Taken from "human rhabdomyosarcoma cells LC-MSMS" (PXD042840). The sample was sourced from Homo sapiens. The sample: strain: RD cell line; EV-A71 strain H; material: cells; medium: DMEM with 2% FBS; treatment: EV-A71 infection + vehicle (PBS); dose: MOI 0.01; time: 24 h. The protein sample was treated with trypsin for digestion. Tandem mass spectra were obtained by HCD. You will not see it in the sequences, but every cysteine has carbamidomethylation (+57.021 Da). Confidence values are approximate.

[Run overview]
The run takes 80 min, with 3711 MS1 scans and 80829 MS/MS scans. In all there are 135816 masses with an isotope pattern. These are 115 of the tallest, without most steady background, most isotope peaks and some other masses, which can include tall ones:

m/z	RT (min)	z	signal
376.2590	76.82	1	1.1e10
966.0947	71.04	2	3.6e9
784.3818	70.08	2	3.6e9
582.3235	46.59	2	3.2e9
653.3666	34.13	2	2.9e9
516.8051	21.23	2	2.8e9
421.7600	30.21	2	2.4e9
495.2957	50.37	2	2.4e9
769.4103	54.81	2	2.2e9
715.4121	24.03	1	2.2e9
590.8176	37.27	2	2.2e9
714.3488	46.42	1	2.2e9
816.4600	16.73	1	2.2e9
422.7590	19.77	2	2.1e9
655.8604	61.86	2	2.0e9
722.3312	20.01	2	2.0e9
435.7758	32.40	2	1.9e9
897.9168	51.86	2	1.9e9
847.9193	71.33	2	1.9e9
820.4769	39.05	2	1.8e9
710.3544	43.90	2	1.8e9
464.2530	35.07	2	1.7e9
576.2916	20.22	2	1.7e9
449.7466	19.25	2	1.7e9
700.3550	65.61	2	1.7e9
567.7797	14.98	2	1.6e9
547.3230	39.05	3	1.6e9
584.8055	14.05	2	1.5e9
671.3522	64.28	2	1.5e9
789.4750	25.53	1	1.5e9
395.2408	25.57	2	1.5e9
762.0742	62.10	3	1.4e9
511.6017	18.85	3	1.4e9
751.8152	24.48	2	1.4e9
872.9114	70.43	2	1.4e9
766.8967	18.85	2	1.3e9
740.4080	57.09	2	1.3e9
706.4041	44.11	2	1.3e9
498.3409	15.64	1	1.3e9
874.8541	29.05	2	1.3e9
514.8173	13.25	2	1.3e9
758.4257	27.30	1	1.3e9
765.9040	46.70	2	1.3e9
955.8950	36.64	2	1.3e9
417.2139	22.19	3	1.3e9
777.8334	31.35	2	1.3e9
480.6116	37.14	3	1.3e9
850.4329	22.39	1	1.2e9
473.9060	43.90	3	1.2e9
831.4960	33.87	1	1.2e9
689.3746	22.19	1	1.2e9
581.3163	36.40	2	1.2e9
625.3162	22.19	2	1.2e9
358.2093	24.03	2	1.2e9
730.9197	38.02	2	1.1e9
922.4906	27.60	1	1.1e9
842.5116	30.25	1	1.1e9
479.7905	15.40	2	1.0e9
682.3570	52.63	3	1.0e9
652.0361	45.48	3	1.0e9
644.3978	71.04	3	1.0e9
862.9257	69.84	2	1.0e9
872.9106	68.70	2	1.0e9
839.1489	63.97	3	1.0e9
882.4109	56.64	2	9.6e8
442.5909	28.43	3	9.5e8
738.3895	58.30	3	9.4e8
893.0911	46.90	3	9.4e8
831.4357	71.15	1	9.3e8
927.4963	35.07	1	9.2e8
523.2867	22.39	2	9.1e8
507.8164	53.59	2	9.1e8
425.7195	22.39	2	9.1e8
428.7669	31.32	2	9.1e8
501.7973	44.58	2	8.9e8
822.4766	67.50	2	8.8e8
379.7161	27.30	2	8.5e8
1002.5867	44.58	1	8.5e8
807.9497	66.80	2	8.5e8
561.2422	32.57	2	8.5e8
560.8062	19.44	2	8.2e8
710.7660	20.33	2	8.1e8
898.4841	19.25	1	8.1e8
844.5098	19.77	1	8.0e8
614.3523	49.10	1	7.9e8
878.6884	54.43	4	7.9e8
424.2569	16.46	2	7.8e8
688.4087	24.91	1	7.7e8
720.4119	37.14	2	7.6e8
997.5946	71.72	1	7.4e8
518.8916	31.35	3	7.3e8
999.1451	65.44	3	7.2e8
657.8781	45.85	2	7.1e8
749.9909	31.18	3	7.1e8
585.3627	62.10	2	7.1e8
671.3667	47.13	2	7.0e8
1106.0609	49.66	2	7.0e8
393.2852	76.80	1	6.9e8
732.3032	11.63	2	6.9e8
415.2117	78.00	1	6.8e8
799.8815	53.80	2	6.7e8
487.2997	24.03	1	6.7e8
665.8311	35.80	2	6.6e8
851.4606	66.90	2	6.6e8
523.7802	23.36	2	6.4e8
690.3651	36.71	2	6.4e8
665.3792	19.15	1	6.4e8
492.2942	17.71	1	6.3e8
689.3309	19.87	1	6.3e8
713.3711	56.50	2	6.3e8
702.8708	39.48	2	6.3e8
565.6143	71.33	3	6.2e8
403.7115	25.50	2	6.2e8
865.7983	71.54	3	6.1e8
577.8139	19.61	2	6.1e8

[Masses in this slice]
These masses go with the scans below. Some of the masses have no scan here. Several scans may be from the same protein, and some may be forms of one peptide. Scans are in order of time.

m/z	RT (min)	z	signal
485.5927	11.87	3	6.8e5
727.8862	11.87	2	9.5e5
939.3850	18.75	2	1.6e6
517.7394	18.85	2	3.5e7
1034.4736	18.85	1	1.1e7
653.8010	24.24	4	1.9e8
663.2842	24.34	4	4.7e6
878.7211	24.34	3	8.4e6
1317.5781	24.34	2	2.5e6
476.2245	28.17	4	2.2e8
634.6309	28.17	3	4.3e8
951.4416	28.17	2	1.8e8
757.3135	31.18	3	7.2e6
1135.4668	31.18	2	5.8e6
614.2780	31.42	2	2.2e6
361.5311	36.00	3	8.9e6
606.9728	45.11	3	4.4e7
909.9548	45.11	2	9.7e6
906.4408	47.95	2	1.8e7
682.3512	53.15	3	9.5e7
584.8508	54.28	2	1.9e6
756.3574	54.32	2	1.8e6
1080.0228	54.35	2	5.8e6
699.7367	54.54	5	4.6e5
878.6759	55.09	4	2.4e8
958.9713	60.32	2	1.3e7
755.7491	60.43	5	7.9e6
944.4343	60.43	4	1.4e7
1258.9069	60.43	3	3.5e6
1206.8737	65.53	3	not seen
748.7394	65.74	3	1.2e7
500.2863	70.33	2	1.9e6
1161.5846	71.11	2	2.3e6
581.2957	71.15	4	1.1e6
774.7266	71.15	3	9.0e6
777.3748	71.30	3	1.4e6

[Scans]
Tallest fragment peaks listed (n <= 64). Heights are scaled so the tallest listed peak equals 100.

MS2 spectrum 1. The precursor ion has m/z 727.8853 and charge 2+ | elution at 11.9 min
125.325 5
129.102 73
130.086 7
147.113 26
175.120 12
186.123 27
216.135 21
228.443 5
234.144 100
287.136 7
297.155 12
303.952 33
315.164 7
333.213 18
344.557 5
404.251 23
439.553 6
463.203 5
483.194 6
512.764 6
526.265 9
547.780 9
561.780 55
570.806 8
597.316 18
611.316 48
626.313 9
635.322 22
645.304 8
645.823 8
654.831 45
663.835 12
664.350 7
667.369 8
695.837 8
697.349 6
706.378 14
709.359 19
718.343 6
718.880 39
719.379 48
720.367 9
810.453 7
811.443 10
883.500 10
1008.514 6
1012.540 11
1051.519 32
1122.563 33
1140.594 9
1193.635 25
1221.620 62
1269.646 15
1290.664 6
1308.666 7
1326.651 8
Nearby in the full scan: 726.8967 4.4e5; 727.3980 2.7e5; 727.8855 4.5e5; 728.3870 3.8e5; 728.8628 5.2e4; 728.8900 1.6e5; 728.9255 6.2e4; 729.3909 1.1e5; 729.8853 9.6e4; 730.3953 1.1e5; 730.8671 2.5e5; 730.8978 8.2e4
Peak identities:
234.144 → y2
129.102 → y1-H2O
1221.620 → b11
561.780 → b10++
719.379 → precursor-NH3++
611.316 → b11++
654.831 → b12++
718.880 → precursor-H2O++
1122.563 → b10
1051.519 → b9
186.123 → b2
147.113 → y1
1193.635 → a11
404.251 → y4
635.322 → y11++
216.135 → y2-H2O
333.213 → y3
1269.646 → y11
297.155 → b3-H2O
1012.540 → y9
883.500 → y8
626.313 → y11-H2O++
1140.594 → y10
526.265 → b9++
645.823 → b12-H2O++
570.806 → y10++
130.086 → y1-NH3
315.164 → b3
1308.666 → b12
1290.664 → b12-H2O
Interpretation: GKEQERPPEAVSK
Est. probability: 0.99
Not ruled out: none in contention
Protein: Nuclear speckle splicing regulatory protein 1 (NSRP1, Q9H0G5)

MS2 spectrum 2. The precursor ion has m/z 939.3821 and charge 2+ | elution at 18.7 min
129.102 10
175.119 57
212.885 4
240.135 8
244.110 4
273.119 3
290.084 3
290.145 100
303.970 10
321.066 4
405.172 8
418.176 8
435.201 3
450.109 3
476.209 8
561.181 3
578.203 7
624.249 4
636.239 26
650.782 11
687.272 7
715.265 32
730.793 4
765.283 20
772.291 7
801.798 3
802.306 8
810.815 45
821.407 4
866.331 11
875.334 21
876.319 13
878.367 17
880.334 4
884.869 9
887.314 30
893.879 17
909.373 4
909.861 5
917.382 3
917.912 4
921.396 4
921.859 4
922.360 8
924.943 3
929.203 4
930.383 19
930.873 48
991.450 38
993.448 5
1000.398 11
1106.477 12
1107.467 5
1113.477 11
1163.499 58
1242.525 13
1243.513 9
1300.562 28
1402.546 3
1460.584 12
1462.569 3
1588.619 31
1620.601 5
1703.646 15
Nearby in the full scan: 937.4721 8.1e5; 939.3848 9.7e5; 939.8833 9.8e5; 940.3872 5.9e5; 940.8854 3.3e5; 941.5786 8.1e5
Peak identities:
290.145 → y2
1163.499 → y10
175.119 → y1
930.873 → precursor-NH3++
810.815 → y13++
991.450 → y8
715.265 → b5
1588.619 → b13
887.314 → b7
1300.562 → y11
636.239 → y5
875.334 → y14++
765.283 → y6
930.383 → precursor-H2O++
878.367 → y7
1703.646 → b14
1242.525 → b10
1106.477 → y9
1460.584 → y12
866.331 → y14-H2O++
1113.477 → b9
1000.398 → b8
650.782 → y11++
418.176 → b3
476.209 → y4
802.306 → y13-NH3++
240.135 → b2-H2O
405.172 → y3
687.272 → a5
578.203 → b4
772.291 → b6
321.066 → internal-CC
730.793 → y12++
1402.546 → b11
561.181 → b4-NH3
273.119 → y2-NH3
450.109 → internal-ECC
Interpretation: KECCHGDLLECADDR
Est. probability: 0.99
Not ruled out: none in contention
Protein: Albumin (ALB, P02769, Bos taurus), a common contaminant

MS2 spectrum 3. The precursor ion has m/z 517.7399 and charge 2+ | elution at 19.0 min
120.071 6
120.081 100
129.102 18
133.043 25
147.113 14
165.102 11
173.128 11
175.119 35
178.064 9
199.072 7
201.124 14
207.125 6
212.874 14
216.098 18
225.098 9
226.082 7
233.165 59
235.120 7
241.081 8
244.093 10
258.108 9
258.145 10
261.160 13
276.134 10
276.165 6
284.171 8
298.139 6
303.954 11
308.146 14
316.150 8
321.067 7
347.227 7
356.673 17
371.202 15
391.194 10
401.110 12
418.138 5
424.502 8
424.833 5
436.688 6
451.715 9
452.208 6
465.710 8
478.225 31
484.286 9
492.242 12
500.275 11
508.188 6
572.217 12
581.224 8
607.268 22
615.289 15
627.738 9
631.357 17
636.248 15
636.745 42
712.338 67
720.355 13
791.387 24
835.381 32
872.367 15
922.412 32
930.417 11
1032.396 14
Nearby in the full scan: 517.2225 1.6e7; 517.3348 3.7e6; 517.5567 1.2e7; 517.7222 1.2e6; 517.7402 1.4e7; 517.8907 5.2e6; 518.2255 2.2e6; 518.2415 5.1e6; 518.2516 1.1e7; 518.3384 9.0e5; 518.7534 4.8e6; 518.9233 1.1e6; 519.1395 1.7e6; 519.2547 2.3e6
Peak identities:
120.081 → immonium F
133.043 → immonium C(cam)
791.387 → y6
129.102 → y1-H2O
216.098 → a2
631.357 → y5
371.202 → y3
147.113 → y1
244.093 → b2
484.286 → y4
451.715 → y7-H2O++
284.171 → y2
226.082 → b2-H2O
452.208 → y7-NH3++
Interpretation: NECFLSHK
Est. probability: 0.99
Not ruled out: none in contention
Protein: Albumin (ALB, P02769, Bos taurus), a common contaminant
Another precursor seems to contribute: LSDLDSETR, charge 2, m/z 518.25; its peaks: y1 175.119, b2 201.124, y2 276.165, b3 316.150, y4 492.242, y5 607.268, y6 720.355, y7 835.381, y8 922.412

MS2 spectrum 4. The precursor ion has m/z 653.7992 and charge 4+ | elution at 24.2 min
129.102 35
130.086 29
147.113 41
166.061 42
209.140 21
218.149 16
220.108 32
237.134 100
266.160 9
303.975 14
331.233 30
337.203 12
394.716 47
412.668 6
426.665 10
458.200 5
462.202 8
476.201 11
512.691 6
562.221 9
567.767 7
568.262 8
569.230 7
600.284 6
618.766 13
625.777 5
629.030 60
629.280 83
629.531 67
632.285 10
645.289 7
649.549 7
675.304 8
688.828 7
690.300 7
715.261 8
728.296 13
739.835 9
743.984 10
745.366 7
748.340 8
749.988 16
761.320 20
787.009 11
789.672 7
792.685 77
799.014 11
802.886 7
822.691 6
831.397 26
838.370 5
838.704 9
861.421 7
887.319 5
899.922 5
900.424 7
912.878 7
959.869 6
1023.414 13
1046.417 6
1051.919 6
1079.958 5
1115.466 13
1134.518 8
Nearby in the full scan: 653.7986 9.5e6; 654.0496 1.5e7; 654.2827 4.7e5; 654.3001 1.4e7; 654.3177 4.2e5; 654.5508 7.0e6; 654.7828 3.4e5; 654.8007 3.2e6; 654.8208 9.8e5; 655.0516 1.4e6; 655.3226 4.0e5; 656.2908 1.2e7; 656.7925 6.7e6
Peak identities:
237.134 → b2
629.280 → y21++++ isotope
792.685 → y20+++
629.531 → y21++++ 2nd isotope
629.030 → y21++++
394.716 → y7++
147.113 → y1
129.102 → y1-H2O
331.233 → y3
130.086 → y1-NH3
831.397 → y15++
209.140 → a2
761.320 → b19+++
218.149 → y2
749.988 → y19+++
1115.466 → y19-H2O++
618.766 → b10++
337.203 → y6++
799.014 → b20+++
476.201 → b7++
632.285 → y11++
562.221 → b9++
838.704 → y21+++ isotope
739.835 → b12++
266.160 → internal-HK
675.304 → b11++
1134.518 → y10
567.767 → y10++
912.878 → b15++
745.366 → y13++
900.424 → y16++ isotope
688.828 → y12++
802.886 → y14++
822.691 → b21+++
600.284 → y16+++
458.200 → internal-ADDR
899.922 → y16++
838.370 → y21+++
Interpretation: VHKECCHGDLLECADDRADLAK
Est. probability: 0.99
Not ruled out: none in contention
Protein: Albumin (ALB, P02769, Bos taurus), a common contaminant

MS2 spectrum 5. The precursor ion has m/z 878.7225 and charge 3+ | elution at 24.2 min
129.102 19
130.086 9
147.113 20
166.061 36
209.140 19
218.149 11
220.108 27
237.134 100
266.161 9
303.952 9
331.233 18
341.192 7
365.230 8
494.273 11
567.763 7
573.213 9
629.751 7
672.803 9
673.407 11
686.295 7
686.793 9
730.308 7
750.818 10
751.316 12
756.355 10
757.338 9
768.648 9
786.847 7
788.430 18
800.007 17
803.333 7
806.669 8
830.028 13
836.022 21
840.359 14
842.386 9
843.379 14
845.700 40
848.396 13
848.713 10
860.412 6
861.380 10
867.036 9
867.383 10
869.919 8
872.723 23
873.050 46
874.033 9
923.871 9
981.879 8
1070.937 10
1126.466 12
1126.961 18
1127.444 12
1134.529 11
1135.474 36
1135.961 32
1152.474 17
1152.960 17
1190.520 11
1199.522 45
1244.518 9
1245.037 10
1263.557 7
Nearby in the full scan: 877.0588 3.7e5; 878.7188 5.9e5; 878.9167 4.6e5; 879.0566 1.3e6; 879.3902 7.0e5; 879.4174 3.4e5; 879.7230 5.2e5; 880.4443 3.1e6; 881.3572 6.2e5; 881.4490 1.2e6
Compared with scan 4, this peptide measures about 21.98 Da heavier. Recurring here: that scan's b2, y1, y2, y3, y10 and y10++. Moved by the same mass, divided by the ion's charge: scan 4's b9++ to 573.213, b10++ to 629.751, b11++ to 686.295, b12++ to 750.818, b15++ to 923.871.
Peak identities:
237.134 → b2
873.050 → precursor-NH3+++
1199.522 → y20++
845.700 → y21+++
1135.474 → y19++
872.723 → precursor-H2O+++
147.113 → y1
129.102 → y1-H2O
209.140 → a2
788.430 → y7
331.233 → y3
1126.961 → y19-NH3++
1152.474 → b19++
800.007 → y20+++
751.316 → b12++ isotope
1126.466 → y19-H2O++
1134.529 → y10
673.407 → y6
494.273 → b4
218.149 → y2
1190.520 → y20-H2O++
750.818 → b12++
1070.937 → y18++
1244.518 → b21++
686.793 → b11++ isotope
130.086 → y1-NH3
266.161 → internal-HK
842.386 → y15++
573.213 → b9++
923.871 → b15++
365.230 → b3
629.751 → b10++
686.295 → b11++
1263.557 → y11
567.763 → y10++
Interpretation: VHKECCHGDLLECADDRADLAK, carrying a sodium ion in place of a proton (+21.982 Da) at an undetermined site
Est. probability: 0.90
Not ruled out: none in contention
Protein: Albumin (ALB, P02769, Bos taurus), a common contaminant

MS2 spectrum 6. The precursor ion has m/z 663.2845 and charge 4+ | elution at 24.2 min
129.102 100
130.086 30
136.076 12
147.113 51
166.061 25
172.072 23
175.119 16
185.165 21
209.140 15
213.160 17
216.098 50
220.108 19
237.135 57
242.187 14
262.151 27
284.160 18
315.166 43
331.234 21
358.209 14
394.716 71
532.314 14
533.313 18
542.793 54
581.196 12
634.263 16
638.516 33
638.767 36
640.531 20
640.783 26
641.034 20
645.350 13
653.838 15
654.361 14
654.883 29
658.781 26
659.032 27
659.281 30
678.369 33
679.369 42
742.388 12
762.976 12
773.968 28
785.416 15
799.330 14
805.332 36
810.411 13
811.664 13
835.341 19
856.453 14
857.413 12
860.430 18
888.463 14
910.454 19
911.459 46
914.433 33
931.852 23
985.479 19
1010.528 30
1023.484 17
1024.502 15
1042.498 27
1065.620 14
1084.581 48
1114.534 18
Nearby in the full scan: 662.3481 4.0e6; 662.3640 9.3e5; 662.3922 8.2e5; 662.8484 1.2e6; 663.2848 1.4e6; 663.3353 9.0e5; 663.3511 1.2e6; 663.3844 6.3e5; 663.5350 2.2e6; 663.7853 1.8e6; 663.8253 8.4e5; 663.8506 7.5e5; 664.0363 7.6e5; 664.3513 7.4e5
Peak identities:
129.102 → y1-H2O
394.716 → y7++
237.135 → b2
147.113 → y1
638.767 → y21++++ isotope
805.332 → y20+++
638.516 → y21++++
659.281 → precursor-NH3++++ isotope
130.086 → y1-NH3
773.968 → b19+++
659.032 → precursor-NH3++++
658.781 → precursor-H2O++++
931.852 → b15++
331.234 → y3
835.341 → b21+++
209.140 → a2
811.664 → b20+++
581.196 → b9++
Interpretation: VHKECCHGDLLECADDRADLAK plus a calcium ion in place of two protons (+37.947 Da), site not determined
Est. probability: 0.40
Not ruled out: none in contention
Protein: Albumin (ALB, P02769, Bos taurus), a common contaminant, if the peptide is right

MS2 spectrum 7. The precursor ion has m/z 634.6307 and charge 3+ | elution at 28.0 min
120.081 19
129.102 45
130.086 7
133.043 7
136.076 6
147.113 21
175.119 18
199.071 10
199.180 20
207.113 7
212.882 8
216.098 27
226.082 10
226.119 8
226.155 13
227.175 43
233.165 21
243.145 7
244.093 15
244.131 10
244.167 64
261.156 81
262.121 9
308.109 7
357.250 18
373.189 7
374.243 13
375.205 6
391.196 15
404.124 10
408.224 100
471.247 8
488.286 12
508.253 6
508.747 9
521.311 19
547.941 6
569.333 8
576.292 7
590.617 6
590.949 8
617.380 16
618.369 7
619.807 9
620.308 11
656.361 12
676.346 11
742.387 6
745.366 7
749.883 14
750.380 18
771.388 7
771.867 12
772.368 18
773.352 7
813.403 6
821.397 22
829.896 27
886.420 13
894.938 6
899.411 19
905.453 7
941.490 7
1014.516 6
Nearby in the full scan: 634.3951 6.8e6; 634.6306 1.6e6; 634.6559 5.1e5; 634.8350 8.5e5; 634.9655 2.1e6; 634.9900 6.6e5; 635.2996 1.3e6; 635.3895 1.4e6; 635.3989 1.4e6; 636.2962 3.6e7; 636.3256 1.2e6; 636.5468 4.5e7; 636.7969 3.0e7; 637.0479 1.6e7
Peak identities:
244.167 → y2
129.102 → y1-H2O
829.896 → y14++
216.098 → a2
147.113 → y1
120.081 → immonium F
750.380 → y13++ isotope
357.250 → y3
244.093 → b2
749.883 → y13++
886.420 → y8
226.155 → y2-H2O
656.361 → y6
676.346 → y12++
620.308 → y11++ isotope
226.082 → b2-H2O
404.124 → b3
619.807 → y11++
569.333 → y5
771.388 → y7
576.292 → y10++
130.086 → y1-NH3
133.043 → immonium C(cam)
1014.516 → y9
Interpretation: NECFLSHKDDSPDLPK
Est. probability: 0.99
Not ruled out: none in contention
Protein: Albumin (ALB, P02769, Bos taurus), a common contaminant

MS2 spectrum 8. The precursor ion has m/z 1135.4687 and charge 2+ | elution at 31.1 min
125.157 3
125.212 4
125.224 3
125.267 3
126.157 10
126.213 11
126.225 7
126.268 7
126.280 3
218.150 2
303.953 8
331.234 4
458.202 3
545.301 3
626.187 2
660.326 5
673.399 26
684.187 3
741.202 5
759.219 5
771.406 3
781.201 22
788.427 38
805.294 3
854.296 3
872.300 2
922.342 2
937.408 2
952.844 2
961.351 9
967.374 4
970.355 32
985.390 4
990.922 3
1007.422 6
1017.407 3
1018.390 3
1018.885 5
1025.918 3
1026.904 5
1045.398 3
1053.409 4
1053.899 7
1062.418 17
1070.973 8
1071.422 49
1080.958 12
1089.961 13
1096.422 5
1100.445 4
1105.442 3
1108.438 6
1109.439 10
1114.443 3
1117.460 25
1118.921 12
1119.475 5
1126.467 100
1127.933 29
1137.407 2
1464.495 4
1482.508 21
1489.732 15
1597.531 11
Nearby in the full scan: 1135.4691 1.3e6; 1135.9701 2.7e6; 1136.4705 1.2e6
Relative to scan 5, the neutral mass is about 364.22 Da lighter. Shared peaks include scan 5's y2, y3, y6 and y7. Shifted by that mass, divided by the ion's charge: that scan's b19++ to 970.355 (b16++ here), b21++ to 1062.418 (b18++ here).
Peak identities:
1126.467 → precursor-H2O++
788.427 → y7
970.355 → b16++
673.399 → y6
1482.508 → b12
1062.418 → b18++
1597.531 → b13
961.351 → b16-H2O++
1053.899 → b18-NH3++
759.219 → b6
1018.885 → b17-NH3++ isotope
741.202 → b6-H2O
1026.904 → b17++
967.374 → b8-H2O
331.234 → y3
1053.409 → b18-H2O++
985.390 → b8
1464.495 → b12-H2O
771.406 → y7-NH3
990.922 → y17++
458.202 → internal-ADDR
1018.390 → b17-NH3++
854.296 → b7-H2O
872.300 → b7
218.150 → y2
626.187 → b5-H2O
Interpretation: ECCHGDLLECADDRADLAK plus a sodium ion in place of a proton (+21.982 Da), site not determined
Est. probability: 0.90
Not ruled out: none in contention
Protein: Albumin (ALB, P02769, Bos taurus), a common contaminant

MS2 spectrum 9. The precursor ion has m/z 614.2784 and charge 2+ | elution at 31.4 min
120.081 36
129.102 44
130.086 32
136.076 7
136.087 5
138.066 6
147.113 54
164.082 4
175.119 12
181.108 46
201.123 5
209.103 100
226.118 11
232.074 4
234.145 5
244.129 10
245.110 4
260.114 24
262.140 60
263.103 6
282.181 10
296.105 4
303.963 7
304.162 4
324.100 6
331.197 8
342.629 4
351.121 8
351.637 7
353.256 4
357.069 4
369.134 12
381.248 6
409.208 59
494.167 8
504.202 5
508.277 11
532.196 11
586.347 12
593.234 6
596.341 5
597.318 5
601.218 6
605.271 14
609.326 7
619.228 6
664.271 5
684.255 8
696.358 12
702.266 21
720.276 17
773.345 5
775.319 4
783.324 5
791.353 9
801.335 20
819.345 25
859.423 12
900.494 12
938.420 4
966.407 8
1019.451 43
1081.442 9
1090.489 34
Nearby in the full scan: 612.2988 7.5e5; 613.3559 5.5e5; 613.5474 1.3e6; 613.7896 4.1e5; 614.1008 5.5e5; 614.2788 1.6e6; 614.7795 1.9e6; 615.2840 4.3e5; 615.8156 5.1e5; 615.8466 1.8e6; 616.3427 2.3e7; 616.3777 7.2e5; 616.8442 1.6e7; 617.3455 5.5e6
Peak identities:
209.103 → b2
262.140 → y2
409.208 → y3
147.113 → y1
181.108 → a2
129.102 → y1-H2O
1019.451 → y8
120.081 → immonium F
1090.489 → y9
130.086 → y1-NH3
819.345 → b7
702.266 → b6-H2O
801.335 → b7-H2O
720.276 → b6
605.271 → precursor-H2O++
859.423 → y7
696.358 → y6
369.134 → b3
532.196 → b4
508.277 → y4
244.129 → y2-H2O
1081.442 → b9
791.353 → a7
351.121 → b3-H2O
966.407 → b8
351.637 → b6-H2O++
609.326 → y5
136.076 → immonium Y
619.228 → b5
601.218 → b5-H2O
263.103 → internal-FD
324.100 → internal-CY
201.123 → internal-TV
504.202 → a4
938.420 → a8
232.074 → internal-AC
245.110 → y2-NH3
296.105 → internal-CY-CO
Interpretation: HACYSTVFDK
Est. probability: 0.99
Not ruled out: none in contention
Protein: Albumin (ALB, P02769, Bos taurus), a common contaminant

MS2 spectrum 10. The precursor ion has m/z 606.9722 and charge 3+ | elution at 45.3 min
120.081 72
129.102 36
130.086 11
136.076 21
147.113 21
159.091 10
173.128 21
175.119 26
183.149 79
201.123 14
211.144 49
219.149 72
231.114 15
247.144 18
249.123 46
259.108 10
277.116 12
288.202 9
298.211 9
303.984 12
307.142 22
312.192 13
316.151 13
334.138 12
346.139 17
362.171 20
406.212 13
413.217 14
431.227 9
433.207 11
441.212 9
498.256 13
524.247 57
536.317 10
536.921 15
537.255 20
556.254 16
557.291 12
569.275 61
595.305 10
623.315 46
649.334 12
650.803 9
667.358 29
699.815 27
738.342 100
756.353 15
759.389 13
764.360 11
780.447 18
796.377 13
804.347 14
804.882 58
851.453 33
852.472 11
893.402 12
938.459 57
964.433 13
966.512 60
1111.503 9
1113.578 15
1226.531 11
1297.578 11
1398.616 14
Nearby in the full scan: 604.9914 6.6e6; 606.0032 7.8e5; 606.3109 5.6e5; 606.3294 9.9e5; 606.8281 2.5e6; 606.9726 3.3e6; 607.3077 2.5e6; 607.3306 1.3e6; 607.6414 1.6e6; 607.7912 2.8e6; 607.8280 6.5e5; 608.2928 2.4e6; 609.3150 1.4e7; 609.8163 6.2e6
Peak identities:
183.149 → a2
120.081 → immonium F
569.275 → y15+++
804.882 → y14++
211.144 → b2
129.102 → y1-H2O
699.815 → y12++
307.142 → y2
147.113 → y1
537.255 → y14+++ isotope
556.254 → y9++
756.353 → y13++
536.921 → y14+++
1398.616 → y12
498.256 → internal-PLTAD
406.212 → y3
312.192 → internal-PLT
796.377 → y14-NH3++
964.433 → y8
893.402 → y7
649.334 → y5
334.138 → internal-ADF
1297.578 → y11
130.086 → y1-NH3
1226.531 → y10
764.360 → y6
595.305 → internal-PPLTAD
1111.503 → y9
Interpretation: LPPLTADFAEDKDVCK
Est. probability: 0.99
Not ruled out: none in contention
Protein: Albumin (ALB, P02769, Bos taurus), a common contaminant

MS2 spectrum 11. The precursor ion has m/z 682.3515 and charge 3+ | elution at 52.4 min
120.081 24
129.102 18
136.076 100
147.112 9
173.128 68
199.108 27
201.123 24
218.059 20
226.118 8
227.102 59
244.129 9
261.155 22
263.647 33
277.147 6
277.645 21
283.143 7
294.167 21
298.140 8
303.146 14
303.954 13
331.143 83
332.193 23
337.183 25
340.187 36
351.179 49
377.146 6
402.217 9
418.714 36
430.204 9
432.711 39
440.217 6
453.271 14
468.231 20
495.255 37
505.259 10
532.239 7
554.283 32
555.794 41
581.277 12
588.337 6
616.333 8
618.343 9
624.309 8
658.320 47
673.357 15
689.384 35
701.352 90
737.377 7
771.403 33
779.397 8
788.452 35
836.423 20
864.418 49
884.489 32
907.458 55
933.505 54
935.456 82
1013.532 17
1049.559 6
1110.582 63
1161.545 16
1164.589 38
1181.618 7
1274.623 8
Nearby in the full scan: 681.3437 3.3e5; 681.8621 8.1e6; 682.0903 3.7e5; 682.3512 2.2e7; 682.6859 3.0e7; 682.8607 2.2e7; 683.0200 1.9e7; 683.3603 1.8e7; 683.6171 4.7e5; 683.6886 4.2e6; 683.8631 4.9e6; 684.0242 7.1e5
Peak identities:
136.076 → immonium Y
701.352 → b5
935.456 → b7
1110.582 → y9
227.102 → internal-PE
907.458 → a7
864.418 → b6
351.179 → b5++
658.320 → y5
555.794 → y9++
432.711 → b6++
1164.589 → y10-NH3
495.255 → y4
340.187 → internal-PEL
771.403 → y6
884.489 → y7
554.283 → b4
199.108 → internal-PE-CO
120.081 → immonium F
332.193 → y3
261.155 → y2
277.645 → b4++
294.167 → b2
468.231 → b7++
836.423 → a6
129.102 → y1-H2O
1013.532 → y8
1161.545 → b9
673.357 → a5
453.271 → internal-PELL
581.277 → b9++
244.129 → y2-NH3
147.112 → y1
298.140 → internal-APE
1274.623 → b10
616.333 → internal-PELLY
779.397 → internal-PELLYY
737.377 → y12-H2O++
1181.618 → y10
440.217 → internal-LYY
Interpretation: RHPYFYAPELLYYANK
Est. probability: 0.99
Not ruled out: none in contention
Protein: Albumin (ALB, P02769, Bos taurus), a common contaminant
Another precursor seems to contribute: TVDNFVALATGEK, charge 2, m/z 682.86; its peaks: b2 201.123, y5 505.259, y6 618.343, y7 689.384, y8 788.452, y10 1049.559

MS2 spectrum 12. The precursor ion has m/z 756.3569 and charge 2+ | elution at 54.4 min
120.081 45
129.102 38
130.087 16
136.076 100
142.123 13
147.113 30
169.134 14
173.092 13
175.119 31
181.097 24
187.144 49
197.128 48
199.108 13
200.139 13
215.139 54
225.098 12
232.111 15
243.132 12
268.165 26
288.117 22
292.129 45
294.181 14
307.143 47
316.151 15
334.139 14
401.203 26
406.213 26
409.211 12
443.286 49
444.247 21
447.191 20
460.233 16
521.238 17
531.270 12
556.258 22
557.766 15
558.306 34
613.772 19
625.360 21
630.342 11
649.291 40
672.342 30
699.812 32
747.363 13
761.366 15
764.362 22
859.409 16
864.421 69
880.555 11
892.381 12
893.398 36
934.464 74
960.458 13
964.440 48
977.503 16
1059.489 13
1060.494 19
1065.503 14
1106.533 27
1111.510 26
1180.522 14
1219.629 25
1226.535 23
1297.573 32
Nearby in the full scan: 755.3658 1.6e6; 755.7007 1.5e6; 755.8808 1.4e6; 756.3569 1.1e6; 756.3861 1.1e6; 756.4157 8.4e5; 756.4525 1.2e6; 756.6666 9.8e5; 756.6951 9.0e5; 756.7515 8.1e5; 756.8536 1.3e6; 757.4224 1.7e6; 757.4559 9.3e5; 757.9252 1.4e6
Compared with scan 10, the neutral mass is about 307.20 Da lighter. Shared peaks include scan 10's y6, y7, y8, y9, y9++, y10, y11 and y12++.
Peak identities:
215.139 → b2
187.144 → a2
964.440 → y8
197.128 → b2-H2O
307.143 → y2
120.081 → immonium F
649.291 → y11++
129.102 → y1-H2O
893.398 → y7
1297.573 → y11
699.812 → y12++
147.113 → y1
268.165 → b3-H2O
406.213 → y3
401.203 → b4
1111.510 → y9
1226.535 → y10
764.362 → y6
556.258 → y9++
288.117 → internal-TAD
613.772 → y10++
521.238 → y4
130.087 → y1-NH3
334.139 → internal-ADF
173.092 → internal-TA
Interpretation: LTADFAEDKDVCK
Est. probability: 0.99
Not ruled out: none in contention
Protein: Albumin (ALB, P02769, Bos taurus), a common contaminant

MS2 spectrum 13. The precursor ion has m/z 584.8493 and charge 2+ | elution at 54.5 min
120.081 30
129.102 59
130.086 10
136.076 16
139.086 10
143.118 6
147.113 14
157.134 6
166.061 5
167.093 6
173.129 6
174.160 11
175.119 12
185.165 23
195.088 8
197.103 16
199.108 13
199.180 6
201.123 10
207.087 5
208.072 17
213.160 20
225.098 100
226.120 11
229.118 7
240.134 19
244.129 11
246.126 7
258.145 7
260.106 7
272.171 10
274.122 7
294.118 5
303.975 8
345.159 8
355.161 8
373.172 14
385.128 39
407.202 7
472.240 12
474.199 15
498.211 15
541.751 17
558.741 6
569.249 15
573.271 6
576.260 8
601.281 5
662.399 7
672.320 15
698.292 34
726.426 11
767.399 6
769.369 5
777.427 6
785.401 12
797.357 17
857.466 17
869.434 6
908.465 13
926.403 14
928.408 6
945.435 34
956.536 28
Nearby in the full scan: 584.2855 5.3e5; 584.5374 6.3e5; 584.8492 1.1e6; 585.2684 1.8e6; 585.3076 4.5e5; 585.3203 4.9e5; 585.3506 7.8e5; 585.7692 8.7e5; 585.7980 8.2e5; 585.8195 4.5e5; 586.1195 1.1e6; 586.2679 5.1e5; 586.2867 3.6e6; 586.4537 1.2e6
Peak identities:
956.536 → y8
185.165 → a2
213.160 → b2
857.466 → y7
175.119 → y1
726.426 → y6
272.171 → y2
Interpretation: IVVMNNLLPR
Est. probability: 0.90
Not ruled out: none in contention
Protein: Putative PIP5K1A and PSMD4-like protein (PIPSL, A2A3N6) (or a close relative)

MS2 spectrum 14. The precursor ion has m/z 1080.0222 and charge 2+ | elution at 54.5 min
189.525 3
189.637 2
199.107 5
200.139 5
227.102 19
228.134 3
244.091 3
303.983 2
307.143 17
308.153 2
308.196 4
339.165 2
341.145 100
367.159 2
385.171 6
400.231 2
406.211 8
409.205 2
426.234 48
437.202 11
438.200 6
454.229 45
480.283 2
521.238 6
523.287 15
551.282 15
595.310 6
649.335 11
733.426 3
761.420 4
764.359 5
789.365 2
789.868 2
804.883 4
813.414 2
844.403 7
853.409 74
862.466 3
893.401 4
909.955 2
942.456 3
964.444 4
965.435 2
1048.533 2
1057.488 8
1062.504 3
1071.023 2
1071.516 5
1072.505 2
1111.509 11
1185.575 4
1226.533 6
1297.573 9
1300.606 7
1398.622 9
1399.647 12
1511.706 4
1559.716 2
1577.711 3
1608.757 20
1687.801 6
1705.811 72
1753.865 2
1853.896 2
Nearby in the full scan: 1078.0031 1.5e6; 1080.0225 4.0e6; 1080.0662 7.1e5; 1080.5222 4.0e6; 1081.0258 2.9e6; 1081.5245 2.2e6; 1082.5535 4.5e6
Relative to scan 10, this peptide measures about 340.14 Da heavier. The peaks in common include scan 10's y6, y7, y8, y9, y10, y11, y12 and y14++. Moved by the same mass: that scan's b2 to 551.282 (b5 here).
Peak identities:
341.145 → b3
853.409 → y15++
1705.811 → y15
426.234 → a4
454.229 → b4
1608.757 → y14
227.102 → b2
307.143 → y2
523.287 → a5
551.282 → b5
1111.509 → y9
649.335 → y5
437.202 → b4-NH3
1297.573 → y11
1398.622 → y12
406.211 → y3
844.403 → y15-H2O++
1687.801 → y15-H2O
521.238 → y4
595.310 → internal-PPLTAD
1226.533 → y10
764.359 → y6
199.107 → a2
200.139 → internal-NL-CO
1071.516 → precursor-NH3++
804.883 → y14++
308.196 → internal-LPP
1511.706 → y13
761.420 → b7
964.444 → y8
893.401 → y7
862.466 → b8
733.426 → a7
244.091 → internal-EN
228.134 → internal-NL
909.955 → y16++
1048.533 → b10
1071.023 → precursor-H2O++
480.283 → internal-PPLTA
Interpretation: PENLPPLTADFAEDKDVCK
Est. probability: 0.99
Not ruled out: none in contention
Protein: Albumin (ALB, P02769, Bos taurus), a common contaminant

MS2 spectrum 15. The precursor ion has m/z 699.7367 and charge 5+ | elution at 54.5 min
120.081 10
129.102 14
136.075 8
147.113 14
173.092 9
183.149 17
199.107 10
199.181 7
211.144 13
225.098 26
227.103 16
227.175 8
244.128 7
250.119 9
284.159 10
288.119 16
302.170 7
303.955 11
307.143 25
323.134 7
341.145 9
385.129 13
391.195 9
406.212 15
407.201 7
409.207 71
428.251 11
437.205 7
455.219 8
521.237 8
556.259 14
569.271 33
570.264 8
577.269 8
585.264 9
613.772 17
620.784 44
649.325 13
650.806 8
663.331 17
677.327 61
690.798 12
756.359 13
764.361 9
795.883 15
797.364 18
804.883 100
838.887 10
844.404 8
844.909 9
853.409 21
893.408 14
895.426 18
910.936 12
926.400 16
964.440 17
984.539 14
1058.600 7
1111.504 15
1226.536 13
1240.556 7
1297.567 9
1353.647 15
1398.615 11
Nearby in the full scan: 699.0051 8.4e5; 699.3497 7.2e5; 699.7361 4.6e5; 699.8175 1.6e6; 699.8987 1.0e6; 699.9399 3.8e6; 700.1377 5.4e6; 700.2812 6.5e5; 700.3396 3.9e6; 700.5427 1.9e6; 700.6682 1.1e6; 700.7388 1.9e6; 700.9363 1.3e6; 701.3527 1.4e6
Relative to scan 14, the neutral mass is about 1335.62 Da heavier. Recurring here: that scan's y7, y8, y9, y10, y11, y12, y14++ and y15++.
Peak identities:
804.883 → y14++
677.327 → b12++
620.784 → b11++
569.271 → y15+++
225.098 → b2
307.143 → y2
853.409 → y15++
797.364 → b7
895.426 → b16++
964.440 → y8
613.772 → y10++
183.149 → internal-IP-CO
288.119 → internal-TAD
227.103 → internal-PE
926.400 → b8
1111.504 → y9
406.212 → y3
1353.647 → b12
795.883 → y14-H2O++
147.113 → y1
893.408 → y7
556.259 → y9++
129.102 → y1-H2O
211.144 → internal-IP
649.325 → y5
1226.536 → y10
385.129 → b3
756.359 → y13++
1398.615 → y12
428.251 → internal-KDAI
838.887 → b15++
120.081 → immonium F
199.107 → internal-PE-CO
173.092 → internal-TA
764.361 → y6
585.264 → b10++
1297.567 → y11
521.237 → y4
844.404 → b23+++
244.128 → internal-KD
437.205 → internal-IPEN[-17.0265]
1240.556 → b11
Interpretation: SHCIAEVEKDAIPEN[-17.0265]LPPLTADFAEDKDVCK
Est. probability: 0.70
Not ruled out: none in contention
Protein: Albumin (ALB, P02769, Bos taurus), a common contaminant, if the peptide is right

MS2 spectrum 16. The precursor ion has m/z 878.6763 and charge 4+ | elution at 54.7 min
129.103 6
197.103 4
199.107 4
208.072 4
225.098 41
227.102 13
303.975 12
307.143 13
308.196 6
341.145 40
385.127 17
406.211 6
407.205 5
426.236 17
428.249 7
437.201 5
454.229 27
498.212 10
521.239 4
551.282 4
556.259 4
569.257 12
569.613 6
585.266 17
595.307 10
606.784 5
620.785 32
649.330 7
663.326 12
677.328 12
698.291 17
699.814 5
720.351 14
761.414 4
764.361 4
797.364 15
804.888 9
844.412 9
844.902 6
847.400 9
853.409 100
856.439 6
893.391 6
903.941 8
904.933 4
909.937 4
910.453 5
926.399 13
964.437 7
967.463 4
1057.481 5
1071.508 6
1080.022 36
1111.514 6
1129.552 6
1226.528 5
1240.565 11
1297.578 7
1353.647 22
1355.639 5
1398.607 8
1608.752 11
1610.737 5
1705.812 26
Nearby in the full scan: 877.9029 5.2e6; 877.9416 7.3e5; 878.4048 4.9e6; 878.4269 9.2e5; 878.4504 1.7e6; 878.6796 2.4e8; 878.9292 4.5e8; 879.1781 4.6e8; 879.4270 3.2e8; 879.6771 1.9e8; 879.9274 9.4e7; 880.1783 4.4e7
Relative to scan 14, this peptide measures about 1352.65 Da heavier. Shared peaks include scan 14's y10, y11, y12, y14, y14++, y15, y15++ and y16++.
Peak identities:
853.409 → y15++
225.098 → b2
341.145 → internal-PEN
1080.022 → y19++
620.785 → b11++
454.229 → internal-IPEN
1705.812 → y15
1353.647 → b12
585.266 → b10++
385.127 → b3
698.291 → b6
797.364 → b7
720.351 → y19+++
307.143 → y2
926.399 → b8
227.102 → internal-PE
677.328 → b12++
569.257 → b5
1608.752 → y14
1240.565 → b11
498.212 → b4
595.307 → internal-PPLTAD
847.400 → b15++
804.888 → y14++
844.412 → y15-H2O++
903.941 → b16++
1398.607 → y12
428.249 → internal-KDAI
1297.578 → y11
649.330 → y5
964.437 → y8
1111.514 → y9
406.211 → y3
844.902 → y15-NH3++
129.103 → y1-H2O
308.196 → internal-LPP
893.391 → y7
1071.508 → y19-NH3++
1226.528 → y10
699.814 → y12++
521.239 → y4
197.103 → a2
764.361 → y6
909.937 → y16++
199.107 → internal-PE-CO
551.282 → internal-PENLP
556.259 → y9++
Interpretation: SHCIAEVEKDAIPENLPPLTADFAEDKDVCK
Est. probability: 0.99
Not ruled out: none in contention
Protein: Albumin (ALB, P02769, Bos taurus), a common contaminant

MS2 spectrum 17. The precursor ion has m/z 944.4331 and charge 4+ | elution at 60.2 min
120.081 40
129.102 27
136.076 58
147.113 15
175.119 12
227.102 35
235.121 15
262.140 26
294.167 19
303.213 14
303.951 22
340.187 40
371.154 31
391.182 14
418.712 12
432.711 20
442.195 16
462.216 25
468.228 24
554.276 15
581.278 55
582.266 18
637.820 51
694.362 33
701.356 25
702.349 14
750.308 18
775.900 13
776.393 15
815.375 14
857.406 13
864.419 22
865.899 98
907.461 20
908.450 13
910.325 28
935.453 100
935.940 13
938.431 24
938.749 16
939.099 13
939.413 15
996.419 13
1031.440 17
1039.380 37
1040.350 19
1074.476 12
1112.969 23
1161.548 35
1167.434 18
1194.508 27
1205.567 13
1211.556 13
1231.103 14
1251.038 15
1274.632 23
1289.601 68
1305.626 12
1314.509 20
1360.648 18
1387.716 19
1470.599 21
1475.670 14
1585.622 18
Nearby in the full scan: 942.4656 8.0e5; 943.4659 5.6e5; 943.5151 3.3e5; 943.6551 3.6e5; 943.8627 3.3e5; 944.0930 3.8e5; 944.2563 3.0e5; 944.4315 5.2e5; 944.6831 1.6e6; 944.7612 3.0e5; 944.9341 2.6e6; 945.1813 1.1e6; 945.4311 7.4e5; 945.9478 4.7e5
Against scan 11, this peptide measures about 1729.67 Da heavier. Recurring here: that scan's b6, b6++, b7, b7++, b9, b9++, b10 and y1.
Peak identities:
935.453 → b7
136.076 → immonium Y
581.278 → b9++
637.820 → b10++
340.187 → internal-PEL
120.081 → immonium F
1039.380 → y8
1161.548 → b9
227.102 → internal-PE
694.362 → b11++
1194.508 → y19++
129.102 → y1-H2O
262.140 → y2
462.216 → y4
701.356 → b5
468.228 → b7++
1274.632 → b10
1112.969 → y18++
864.419 → b6
1470.599 → y12
1314.509 → y10
432.711 → b6++
907.461 → a7
1387.716 → b11
294.167 → b2
1585.622 → y13
1167.434 → y9
750.308 → y6
1031.440 → y17++
1251.038 → y20++
147.113 → y1
235.121 → internal-HP
391.182 → y3
1231.103 → b20++
775.900 → b12++
1074.476 → y26+++
Interpretation: RHPYFYAPELLYYANKYN[+0.9840]GVFQECCQAEDK
Est. probability: 0.90
Not ruled out: RHPYFYAPELLYYAN[+0.9840]KYNGVFQECCQAEDK, 0.05
Protein: Albumin (ALB, P02769, Bos taurus), a common contaminant

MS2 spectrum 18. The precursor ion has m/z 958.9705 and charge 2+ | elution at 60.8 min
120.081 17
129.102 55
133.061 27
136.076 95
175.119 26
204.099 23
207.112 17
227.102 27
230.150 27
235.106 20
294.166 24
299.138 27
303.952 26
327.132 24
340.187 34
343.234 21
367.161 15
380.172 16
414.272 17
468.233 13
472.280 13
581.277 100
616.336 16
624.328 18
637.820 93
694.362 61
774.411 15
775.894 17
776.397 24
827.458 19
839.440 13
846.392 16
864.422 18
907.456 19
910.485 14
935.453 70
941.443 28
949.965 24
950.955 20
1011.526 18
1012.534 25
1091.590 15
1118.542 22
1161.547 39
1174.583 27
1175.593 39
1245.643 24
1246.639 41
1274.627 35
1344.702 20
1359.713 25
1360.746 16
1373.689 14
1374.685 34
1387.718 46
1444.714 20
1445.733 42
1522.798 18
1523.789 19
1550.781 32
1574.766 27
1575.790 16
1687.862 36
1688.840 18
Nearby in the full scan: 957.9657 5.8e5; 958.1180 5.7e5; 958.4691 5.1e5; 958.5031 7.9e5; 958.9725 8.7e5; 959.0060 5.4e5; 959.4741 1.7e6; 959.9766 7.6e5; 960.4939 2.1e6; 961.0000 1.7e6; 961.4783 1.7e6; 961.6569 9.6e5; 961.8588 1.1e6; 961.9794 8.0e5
Against scan 11, the neutral mass is about 128.11 Da lighter. Recurring here: that scan's b2, b6, b7, b7++, b9, b9++ and b10.
Peak identities:
581.277 → b9++
136.076 → immonium Y
637.820 → b10++
935.453 → b7
694.362 → b11++
1387.718 → b11
1246.639 → a10
1161.547 → b9
1274.627 → b10
340.187 → internal-PEL
1550.781 → b12
227.102 → internal-PE
133.061 → y1
299.138 → internal-YY-CO
1359.713 → a11
776.397 → b12++ isotope
327.132 → internal-YY
949.965 → precursor-H2O++
294.166 → b2
204.099 → y2
235.106 → internal-YA
907.456 → a7
864.422 → b6
775.894 → b12++
207.112 → internal-YA-CO
120.081 → immonium F
616.336 → internal-PELLY
367.161 → y3
468.233 → b7++
Interpretation: RHPYFYAPELLYYAN
Est. probability: 0.99
Not ruled out: none in contention
Protein: Albumin (ALB, P02769, Bos taurus), a common contaminant

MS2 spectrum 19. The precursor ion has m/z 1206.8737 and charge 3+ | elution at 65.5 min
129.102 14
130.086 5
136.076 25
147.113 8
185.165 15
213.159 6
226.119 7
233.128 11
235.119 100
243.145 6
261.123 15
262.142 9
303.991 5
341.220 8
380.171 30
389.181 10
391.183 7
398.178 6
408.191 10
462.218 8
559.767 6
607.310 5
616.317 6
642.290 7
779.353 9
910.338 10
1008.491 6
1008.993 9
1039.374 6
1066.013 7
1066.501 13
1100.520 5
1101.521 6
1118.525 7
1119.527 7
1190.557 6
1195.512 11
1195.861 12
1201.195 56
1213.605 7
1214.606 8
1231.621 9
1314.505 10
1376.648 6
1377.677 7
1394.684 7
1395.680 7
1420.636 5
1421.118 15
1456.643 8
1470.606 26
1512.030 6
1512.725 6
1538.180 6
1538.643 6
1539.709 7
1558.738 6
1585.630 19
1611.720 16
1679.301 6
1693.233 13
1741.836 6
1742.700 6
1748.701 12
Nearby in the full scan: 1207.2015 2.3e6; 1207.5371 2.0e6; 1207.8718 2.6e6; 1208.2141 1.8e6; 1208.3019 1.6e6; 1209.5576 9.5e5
Against scan 17, the neutral mass is about 156.10 Da lighter. The peaks in common include that scan's y1, y2, y3, y4, y8, y10, y12 and y13. Shifted by that mass, divided by the ion's charge: scan 17's b7 to 779.353 (b6 here), b10 to 1118.525 (b9 here), b10++ to 559.767 (b9++ here), b11 to 1231.621 (b10 here), b11++ to 616.317 (b10++ here).
Peak identities:
235.119 → b2
1201.195 → precursor-NH3+++
380.171 → b3-H2O
1470.606 → y12
136.076 → immonium Y
1585.630 → y13
261.123 → internal-PY
129.102 → y1-H2O
1066.501 → b17-NH3++
1748.701 → y14
233.128 → internal-PY-CO
408.191 → internal-PYF
910.338 → y7
1314.505 → y10
262.142 → y2
779.353 → b6
1008.993 → b16-NH3++
1231.621 → b10
147.113 → y1
462.218 → y4
1214.606 → b10-H2O isotope
1213.605 → b10-H2O
642.290 → internal-PYFYA
1539.709 → b12-H2O
1395.680 → b11 isotope
1119.527 → b9 isotope
1066.013 → b17-H2O++
391.183 → y3
1394.684 → b11
1118.525 → b9
1039.374 → y8
243.145 → internal-NK
1376.648 → b11-H2O
398.178 → b3
616.317 → b10++
559.767 → b9++
1008.491 → b16-H2O++
1101.521 → b9-H2O isotope
1420.636 → y23++
1100.520 → b9-H2O
130.086 → y1-NH3
607.310 → b10-H2O++
Interpretation: HPYFYAPELLYYANKYN[+0.9840]GVFQECCQAEDK
Est. probability: 0.99
Not ruled out: none in contention
Protein: Albumin (ALB, P02769, Bos taurus), a common contaminant

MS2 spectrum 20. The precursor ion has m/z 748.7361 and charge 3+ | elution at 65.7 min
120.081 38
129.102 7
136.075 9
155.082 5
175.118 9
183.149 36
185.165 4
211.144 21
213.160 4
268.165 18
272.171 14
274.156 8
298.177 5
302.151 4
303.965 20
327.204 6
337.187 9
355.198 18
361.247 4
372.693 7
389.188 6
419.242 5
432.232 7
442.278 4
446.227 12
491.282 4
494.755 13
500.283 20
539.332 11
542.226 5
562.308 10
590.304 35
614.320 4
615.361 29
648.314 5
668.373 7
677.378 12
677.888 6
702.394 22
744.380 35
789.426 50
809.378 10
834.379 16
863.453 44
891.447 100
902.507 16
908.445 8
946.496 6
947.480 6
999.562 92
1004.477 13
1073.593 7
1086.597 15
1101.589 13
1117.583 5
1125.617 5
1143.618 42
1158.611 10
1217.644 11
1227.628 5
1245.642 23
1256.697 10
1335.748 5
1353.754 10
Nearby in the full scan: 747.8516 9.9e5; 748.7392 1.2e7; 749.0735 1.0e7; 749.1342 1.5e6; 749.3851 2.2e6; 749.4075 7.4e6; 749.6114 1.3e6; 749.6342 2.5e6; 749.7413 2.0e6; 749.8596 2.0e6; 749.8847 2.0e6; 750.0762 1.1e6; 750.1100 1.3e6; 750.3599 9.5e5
Peak identities:
891.447 → b9
999.562 → y9
789.426 → y7
863.453 → a9
1143.618 → y11
120.081 → immonium F
183.149 → internal-PL-CO
590.304 → b6
744.380 → b8
615.361 → y5
1245.642 → b13
702.394 → y6
211.144 → internal-PL
500.283 → y9++
268.165 → internal-PLG
355.198 → internal-PLGS
902.507 → y8
1086.597 → y10
272.171 → y2
494.755 → b10++
1101.589 → b11
677.378 → y13++
446.227 → b9++
1217.644 → a13
1353.754 → y13
1158.611 → b12
562.308 → a6
1256.697 → y12
175.118 → y1
372.693 → b8++
668.373 → y13-H2O++
1073.593 → a11
419.242 → y3
1227.628 → b13-H2O
298.177 → internal-SPL
1125.617 → y11-H2O
155.082 → internal-PG
1335.748 → y13-H2O
491.282 → y9-H2O++
614.320 → b13-H2O++
302.151 → internal-PGF
Interpretation: RTFGGAPGFPLGSPLSSPVFPR
Est. probability: 0.99
Not ruled out: none in contention
Protein: Desmin (DES, P17661)

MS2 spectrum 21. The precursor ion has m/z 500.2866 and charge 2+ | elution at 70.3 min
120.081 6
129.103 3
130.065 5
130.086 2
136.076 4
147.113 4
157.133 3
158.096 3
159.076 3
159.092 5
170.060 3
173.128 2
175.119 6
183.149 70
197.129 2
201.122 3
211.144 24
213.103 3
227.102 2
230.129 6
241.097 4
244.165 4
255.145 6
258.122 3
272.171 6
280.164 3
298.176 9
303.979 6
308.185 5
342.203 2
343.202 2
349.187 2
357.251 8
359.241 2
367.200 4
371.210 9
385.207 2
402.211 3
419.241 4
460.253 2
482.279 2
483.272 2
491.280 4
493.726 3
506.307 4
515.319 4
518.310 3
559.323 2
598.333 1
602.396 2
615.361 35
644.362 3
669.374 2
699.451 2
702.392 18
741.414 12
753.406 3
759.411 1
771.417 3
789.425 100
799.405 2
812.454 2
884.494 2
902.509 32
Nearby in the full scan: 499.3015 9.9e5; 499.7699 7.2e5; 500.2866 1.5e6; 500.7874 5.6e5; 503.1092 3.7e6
Compared with scan 20, the neutral mass is about 1244.63 Da lighter. Recurring here: scan 20's y1, y2, y3, y5, y6, y7 and y8.
Peak identities:
789.425 → y7
183.149 → a2
615.361 → y5
902.509 → y8
211.144 → b2
702.392 → y6
298.176 → b3
272.171 → y2
255.145 → y2-NH3
120.081 → immonium F
175.119 → y1
308.185 → y5++
491.280 → precursor-H2O++
367.200 → b4-H2O
419.241 → y3
402.211 → y3-NH3
771.417 → y7-H2O
201.122 → internal-LS
518.310 → y4
280.164 → b3-H2O
385.207 → b4
884.494 → y8-H2O
173.128 → internal-LS-CO
197.129 → internal-PV
598.333 → y5-NH3
Interpretation: PLSSPVFPR
Est. probability: 0.99
Not ruled out: none in contention
Protein: Desmin (DES, P17661)

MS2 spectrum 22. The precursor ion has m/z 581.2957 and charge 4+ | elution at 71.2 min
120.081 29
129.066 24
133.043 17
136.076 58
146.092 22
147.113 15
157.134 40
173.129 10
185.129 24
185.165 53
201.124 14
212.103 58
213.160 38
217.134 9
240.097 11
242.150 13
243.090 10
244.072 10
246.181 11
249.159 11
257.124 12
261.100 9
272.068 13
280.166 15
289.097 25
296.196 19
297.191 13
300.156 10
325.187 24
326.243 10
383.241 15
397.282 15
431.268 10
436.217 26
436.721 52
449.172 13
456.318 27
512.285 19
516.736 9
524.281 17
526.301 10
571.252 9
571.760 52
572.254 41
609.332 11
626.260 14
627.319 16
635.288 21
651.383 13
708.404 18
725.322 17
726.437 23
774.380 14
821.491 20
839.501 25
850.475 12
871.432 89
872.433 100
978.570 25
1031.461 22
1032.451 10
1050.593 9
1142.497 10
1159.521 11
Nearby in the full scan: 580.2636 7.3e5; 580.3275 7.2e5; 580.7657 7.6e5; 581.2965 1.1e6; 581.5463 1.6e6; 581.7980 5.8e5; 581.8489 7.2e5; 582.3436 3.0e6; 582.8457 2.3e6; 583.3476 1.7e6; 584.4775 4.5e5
Peak identities:
871.432 → y7
136.076 → immonium Y
185.165 → a2
213.160 → b2
120.081 → immonium F
436.217 → y7++
1031.461 → y8
635.288 → y10-H2O++
512.285 → y4
725.322 → internal-PFDEHV
133.043 → immonium C(cam)
147.113 → y1
397.282 → b4
383.241 → y3
774.380 → y6
626.260 → internal-PFDEH
246.181 → y2
1159.521 → y9
1142.497 → y9-NH3
326.243 → b3
571.252 → y9-H2O++
Interpretation: VLIAFSQYLQQCPFDEHVK
Est. probability: 0.99
Not ruled out: none in contention
Protein: Albumin (ALB, P02769, Bos taurus), a common contaminant

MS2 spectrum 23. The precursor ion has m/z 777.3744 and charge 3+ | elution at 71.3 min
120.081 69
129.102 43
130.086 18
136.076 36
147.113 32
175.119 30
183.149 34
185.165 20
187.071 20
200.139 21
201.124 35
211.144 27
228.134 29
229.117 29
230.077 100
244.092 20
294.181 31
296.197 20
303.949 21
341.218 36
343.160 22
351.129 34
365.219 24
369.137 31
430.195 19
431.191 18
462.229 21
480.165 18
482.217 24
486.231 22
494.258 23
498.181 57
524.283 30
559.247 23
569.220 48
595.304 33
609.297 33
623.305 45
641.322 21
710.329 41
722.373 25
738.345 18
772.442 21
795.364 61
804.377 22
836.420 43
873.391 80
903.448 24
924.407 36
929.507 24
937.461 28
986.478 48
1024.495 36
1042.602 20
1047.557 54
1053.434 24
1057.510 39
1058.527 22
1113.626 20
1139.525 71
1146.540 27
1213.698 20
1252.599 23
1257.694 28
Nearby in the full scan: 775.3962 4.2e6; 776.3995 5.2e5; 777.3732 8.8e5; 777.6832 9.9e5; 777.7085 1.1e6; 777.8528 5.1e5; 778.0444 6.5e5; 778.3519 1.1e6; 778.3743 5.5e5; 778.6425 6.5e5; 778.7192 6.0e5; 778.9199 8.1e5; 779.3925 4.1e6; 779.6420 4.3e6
Peak identities:
230.077 → b2
1139.525 → y10
120.081 → immonium F
623.305 → y5
836.420 → y7
129.102 → y1-H2O
1024.495 → y9
147.113 → y1
294.181 → y2
937.461 → y8
722.373 → y6
365.219 → y3
559.247 → b5-H2O
1252.599 → y11
494.258 → y4
343.160 → b3
430.195 → b4
130.086 → y1-NH3
Interpretation: NN[+0.9840]LSFIETSALDSTNVEEAFK
Est. probability: 0.60
Not ruled out: N[+0.9840]NLSFIETSALDSTNVEEAFK, 0.40
Protein: Ras-related protein Rab-11B (RAB11B, Q15907)

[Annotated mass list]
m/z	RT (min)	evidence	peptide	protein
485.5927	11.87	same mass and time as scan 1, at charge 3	GKEQERPPEAVSK	NSRP1
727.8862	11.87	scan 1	GKEQERPPEAVSK	NSRP1
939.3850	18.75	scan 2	KECCHGDLLECADDR	ALB of Bos taurus, a contaminant
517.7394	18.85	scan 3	NECFLSHK	ALB of Bos taurus, a contaminant
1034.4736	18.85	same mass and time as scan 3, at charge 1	NECFLSHK	ALB of Bos taurus, a contaminant
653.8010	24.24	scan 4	VHKECCHGDLLECADDRADLAK	ALB of Bos taurus, a contaminant
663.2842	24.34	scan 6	VHKECCHGDLLECADDRADLAK with a calcium ion in place of two protons (+37.947 Da) (unlocalised) (only a guess)	ALB of Bos taurus, a contaminant, if the peptide is right
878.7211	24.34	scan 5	VHKECCHGDLLECADDRADLAK with a sodium ion in place of a proton (+21.982 Da) (unlocalised)	ALB of Bos taurus, a contaminant
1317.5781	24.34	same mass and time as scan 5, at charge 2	VHKECCHGDLLECADDRADLAK, carrying a sodium ion in place of a proton (+21.982 Da) at an undetermined site	ALB of Bos taurus, a contaminant
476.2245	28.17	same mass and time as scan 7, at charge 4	NECFLSHKDDSPDLPK	ALB of Bos taurus, a contaminant
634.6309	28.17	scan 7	NECFLSHKDDSPDLPK	ALB of Bos taurus, a contaminant
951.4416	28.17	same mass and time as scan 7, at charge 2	NECFLSHKDDSPDLPK	ALB of Bos taurus, a contaminant
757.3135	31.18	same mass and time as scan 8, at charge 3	ECCHGDLLECADDRADLAK + a sodium ion in place of a proton (+21.982 Da) (site open)	ALB of Bos taurus, a contaminant
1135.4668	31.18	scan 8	ECCHGDLLECADDRADLAK with a sodium ion in place of a proton (+21.982 Da); the site is not settled	ALB of Bos taurus, a contaminant
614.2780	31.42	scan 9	HACYSTVFDK	ALB of Bos taurus, a contaminant
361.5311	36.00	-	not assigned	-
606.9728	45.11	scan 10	LPPLTADFAEDKDVCK	ALB of Bos taurus, a contaminant
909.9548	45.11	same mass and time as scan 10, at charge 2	LPPLTADFAEDKDVCK	ALB of Bos taurus, a contaminant
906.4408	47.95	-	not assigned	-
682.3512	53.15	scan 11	RHPYFYAPELLYYANK	ALB of Bos taurus, a contaminant
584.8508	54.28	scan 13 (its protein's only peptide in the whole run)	IVVMNNLLPR	PIPSL (or a close relative) (rests on one peptide)
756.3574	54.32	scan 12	LTADFAEDKDVCK	ALB of Bos taurus, a contaminant
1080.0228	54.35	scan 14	PENLPPLTADFAEDKDVCK	ALB of Bos taurus, a contaminant
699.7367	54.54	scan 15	SHCIAEVEKDAIPEN[-17.0265]LPPLTADFAEDKDVCK (uncertain)	ALB of Bos taurus, a contaminant, if the peptide is right
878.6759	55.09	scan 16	SHCIAEVEKDAIPENLPPLTADFAEDKDVCK	ALB of Bos taurus, a contaminant
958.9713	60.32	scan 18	RHPYFYAPELLYYAN	ALB of Bos taurus, a contaminant
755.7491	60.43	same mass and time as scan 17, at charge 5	RHPYFYAPELLYYANKYN[+0.9840]GVFQECCQAEDK (site uncertain)	ALB of Bos taurus, a contaminant
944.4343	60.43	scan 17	RHPYFYAPELLYYANKYN[+0.9840]GVFQECCQAEDK (site uncertain)	ALB of Bos taurus, a contaminant
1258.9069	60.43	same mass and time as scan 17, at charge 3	RHPYFYAPELLYYANKYN[+0.9840]GVFQECCQAEDK (site uncertain)	ALB of Bos taurus, a contaminant
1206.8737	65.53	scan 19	HPYFYAPELLYYANKYN[+0.9840]GVFQECCQAEDK	ALB of Bos taurus, a contaminant
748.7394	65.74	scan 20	RTFGGAPGFPLGSPLSSPVFPR	DES
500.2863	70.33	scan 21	PLSSPVFPR	DES
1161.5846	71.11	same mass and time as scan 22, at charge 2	VLIAFSQYLQQCPFDEHVK	ALB of Bos taurus, a contaminant
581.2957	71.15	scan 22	VLIAFSQYLQQCPFDEHVK	ALB of Bos taurus, a contaminant
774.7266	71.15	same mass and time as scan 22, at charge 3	VLIAFSQYLQQCPFDEHVK	ALB of Bos taurus, a contaminant
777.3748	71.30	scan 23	NN[+0.9840]LSFIETSALDSTNVEEAFK (site uncertain)	RAB11B

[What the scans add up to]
- Scans 2, 3, 4, 5, 7, 8, 9, 10, 11, 12, 14, 16, 17, 18, 19 and 22: 15 peptides of Albumin (ALB, P02769, Bos taurus), a common contaminant. These scans cover residues 47-65, 123-138, 168-197, 264-285, 310-340 and 390-399 of its 607 residues. Scans 6 and 15 may belong here too.
- Scans 20 and 21: 2 peptides of Desmin (DES, P17661). These scans cover residues 16-37 of its 470 residues.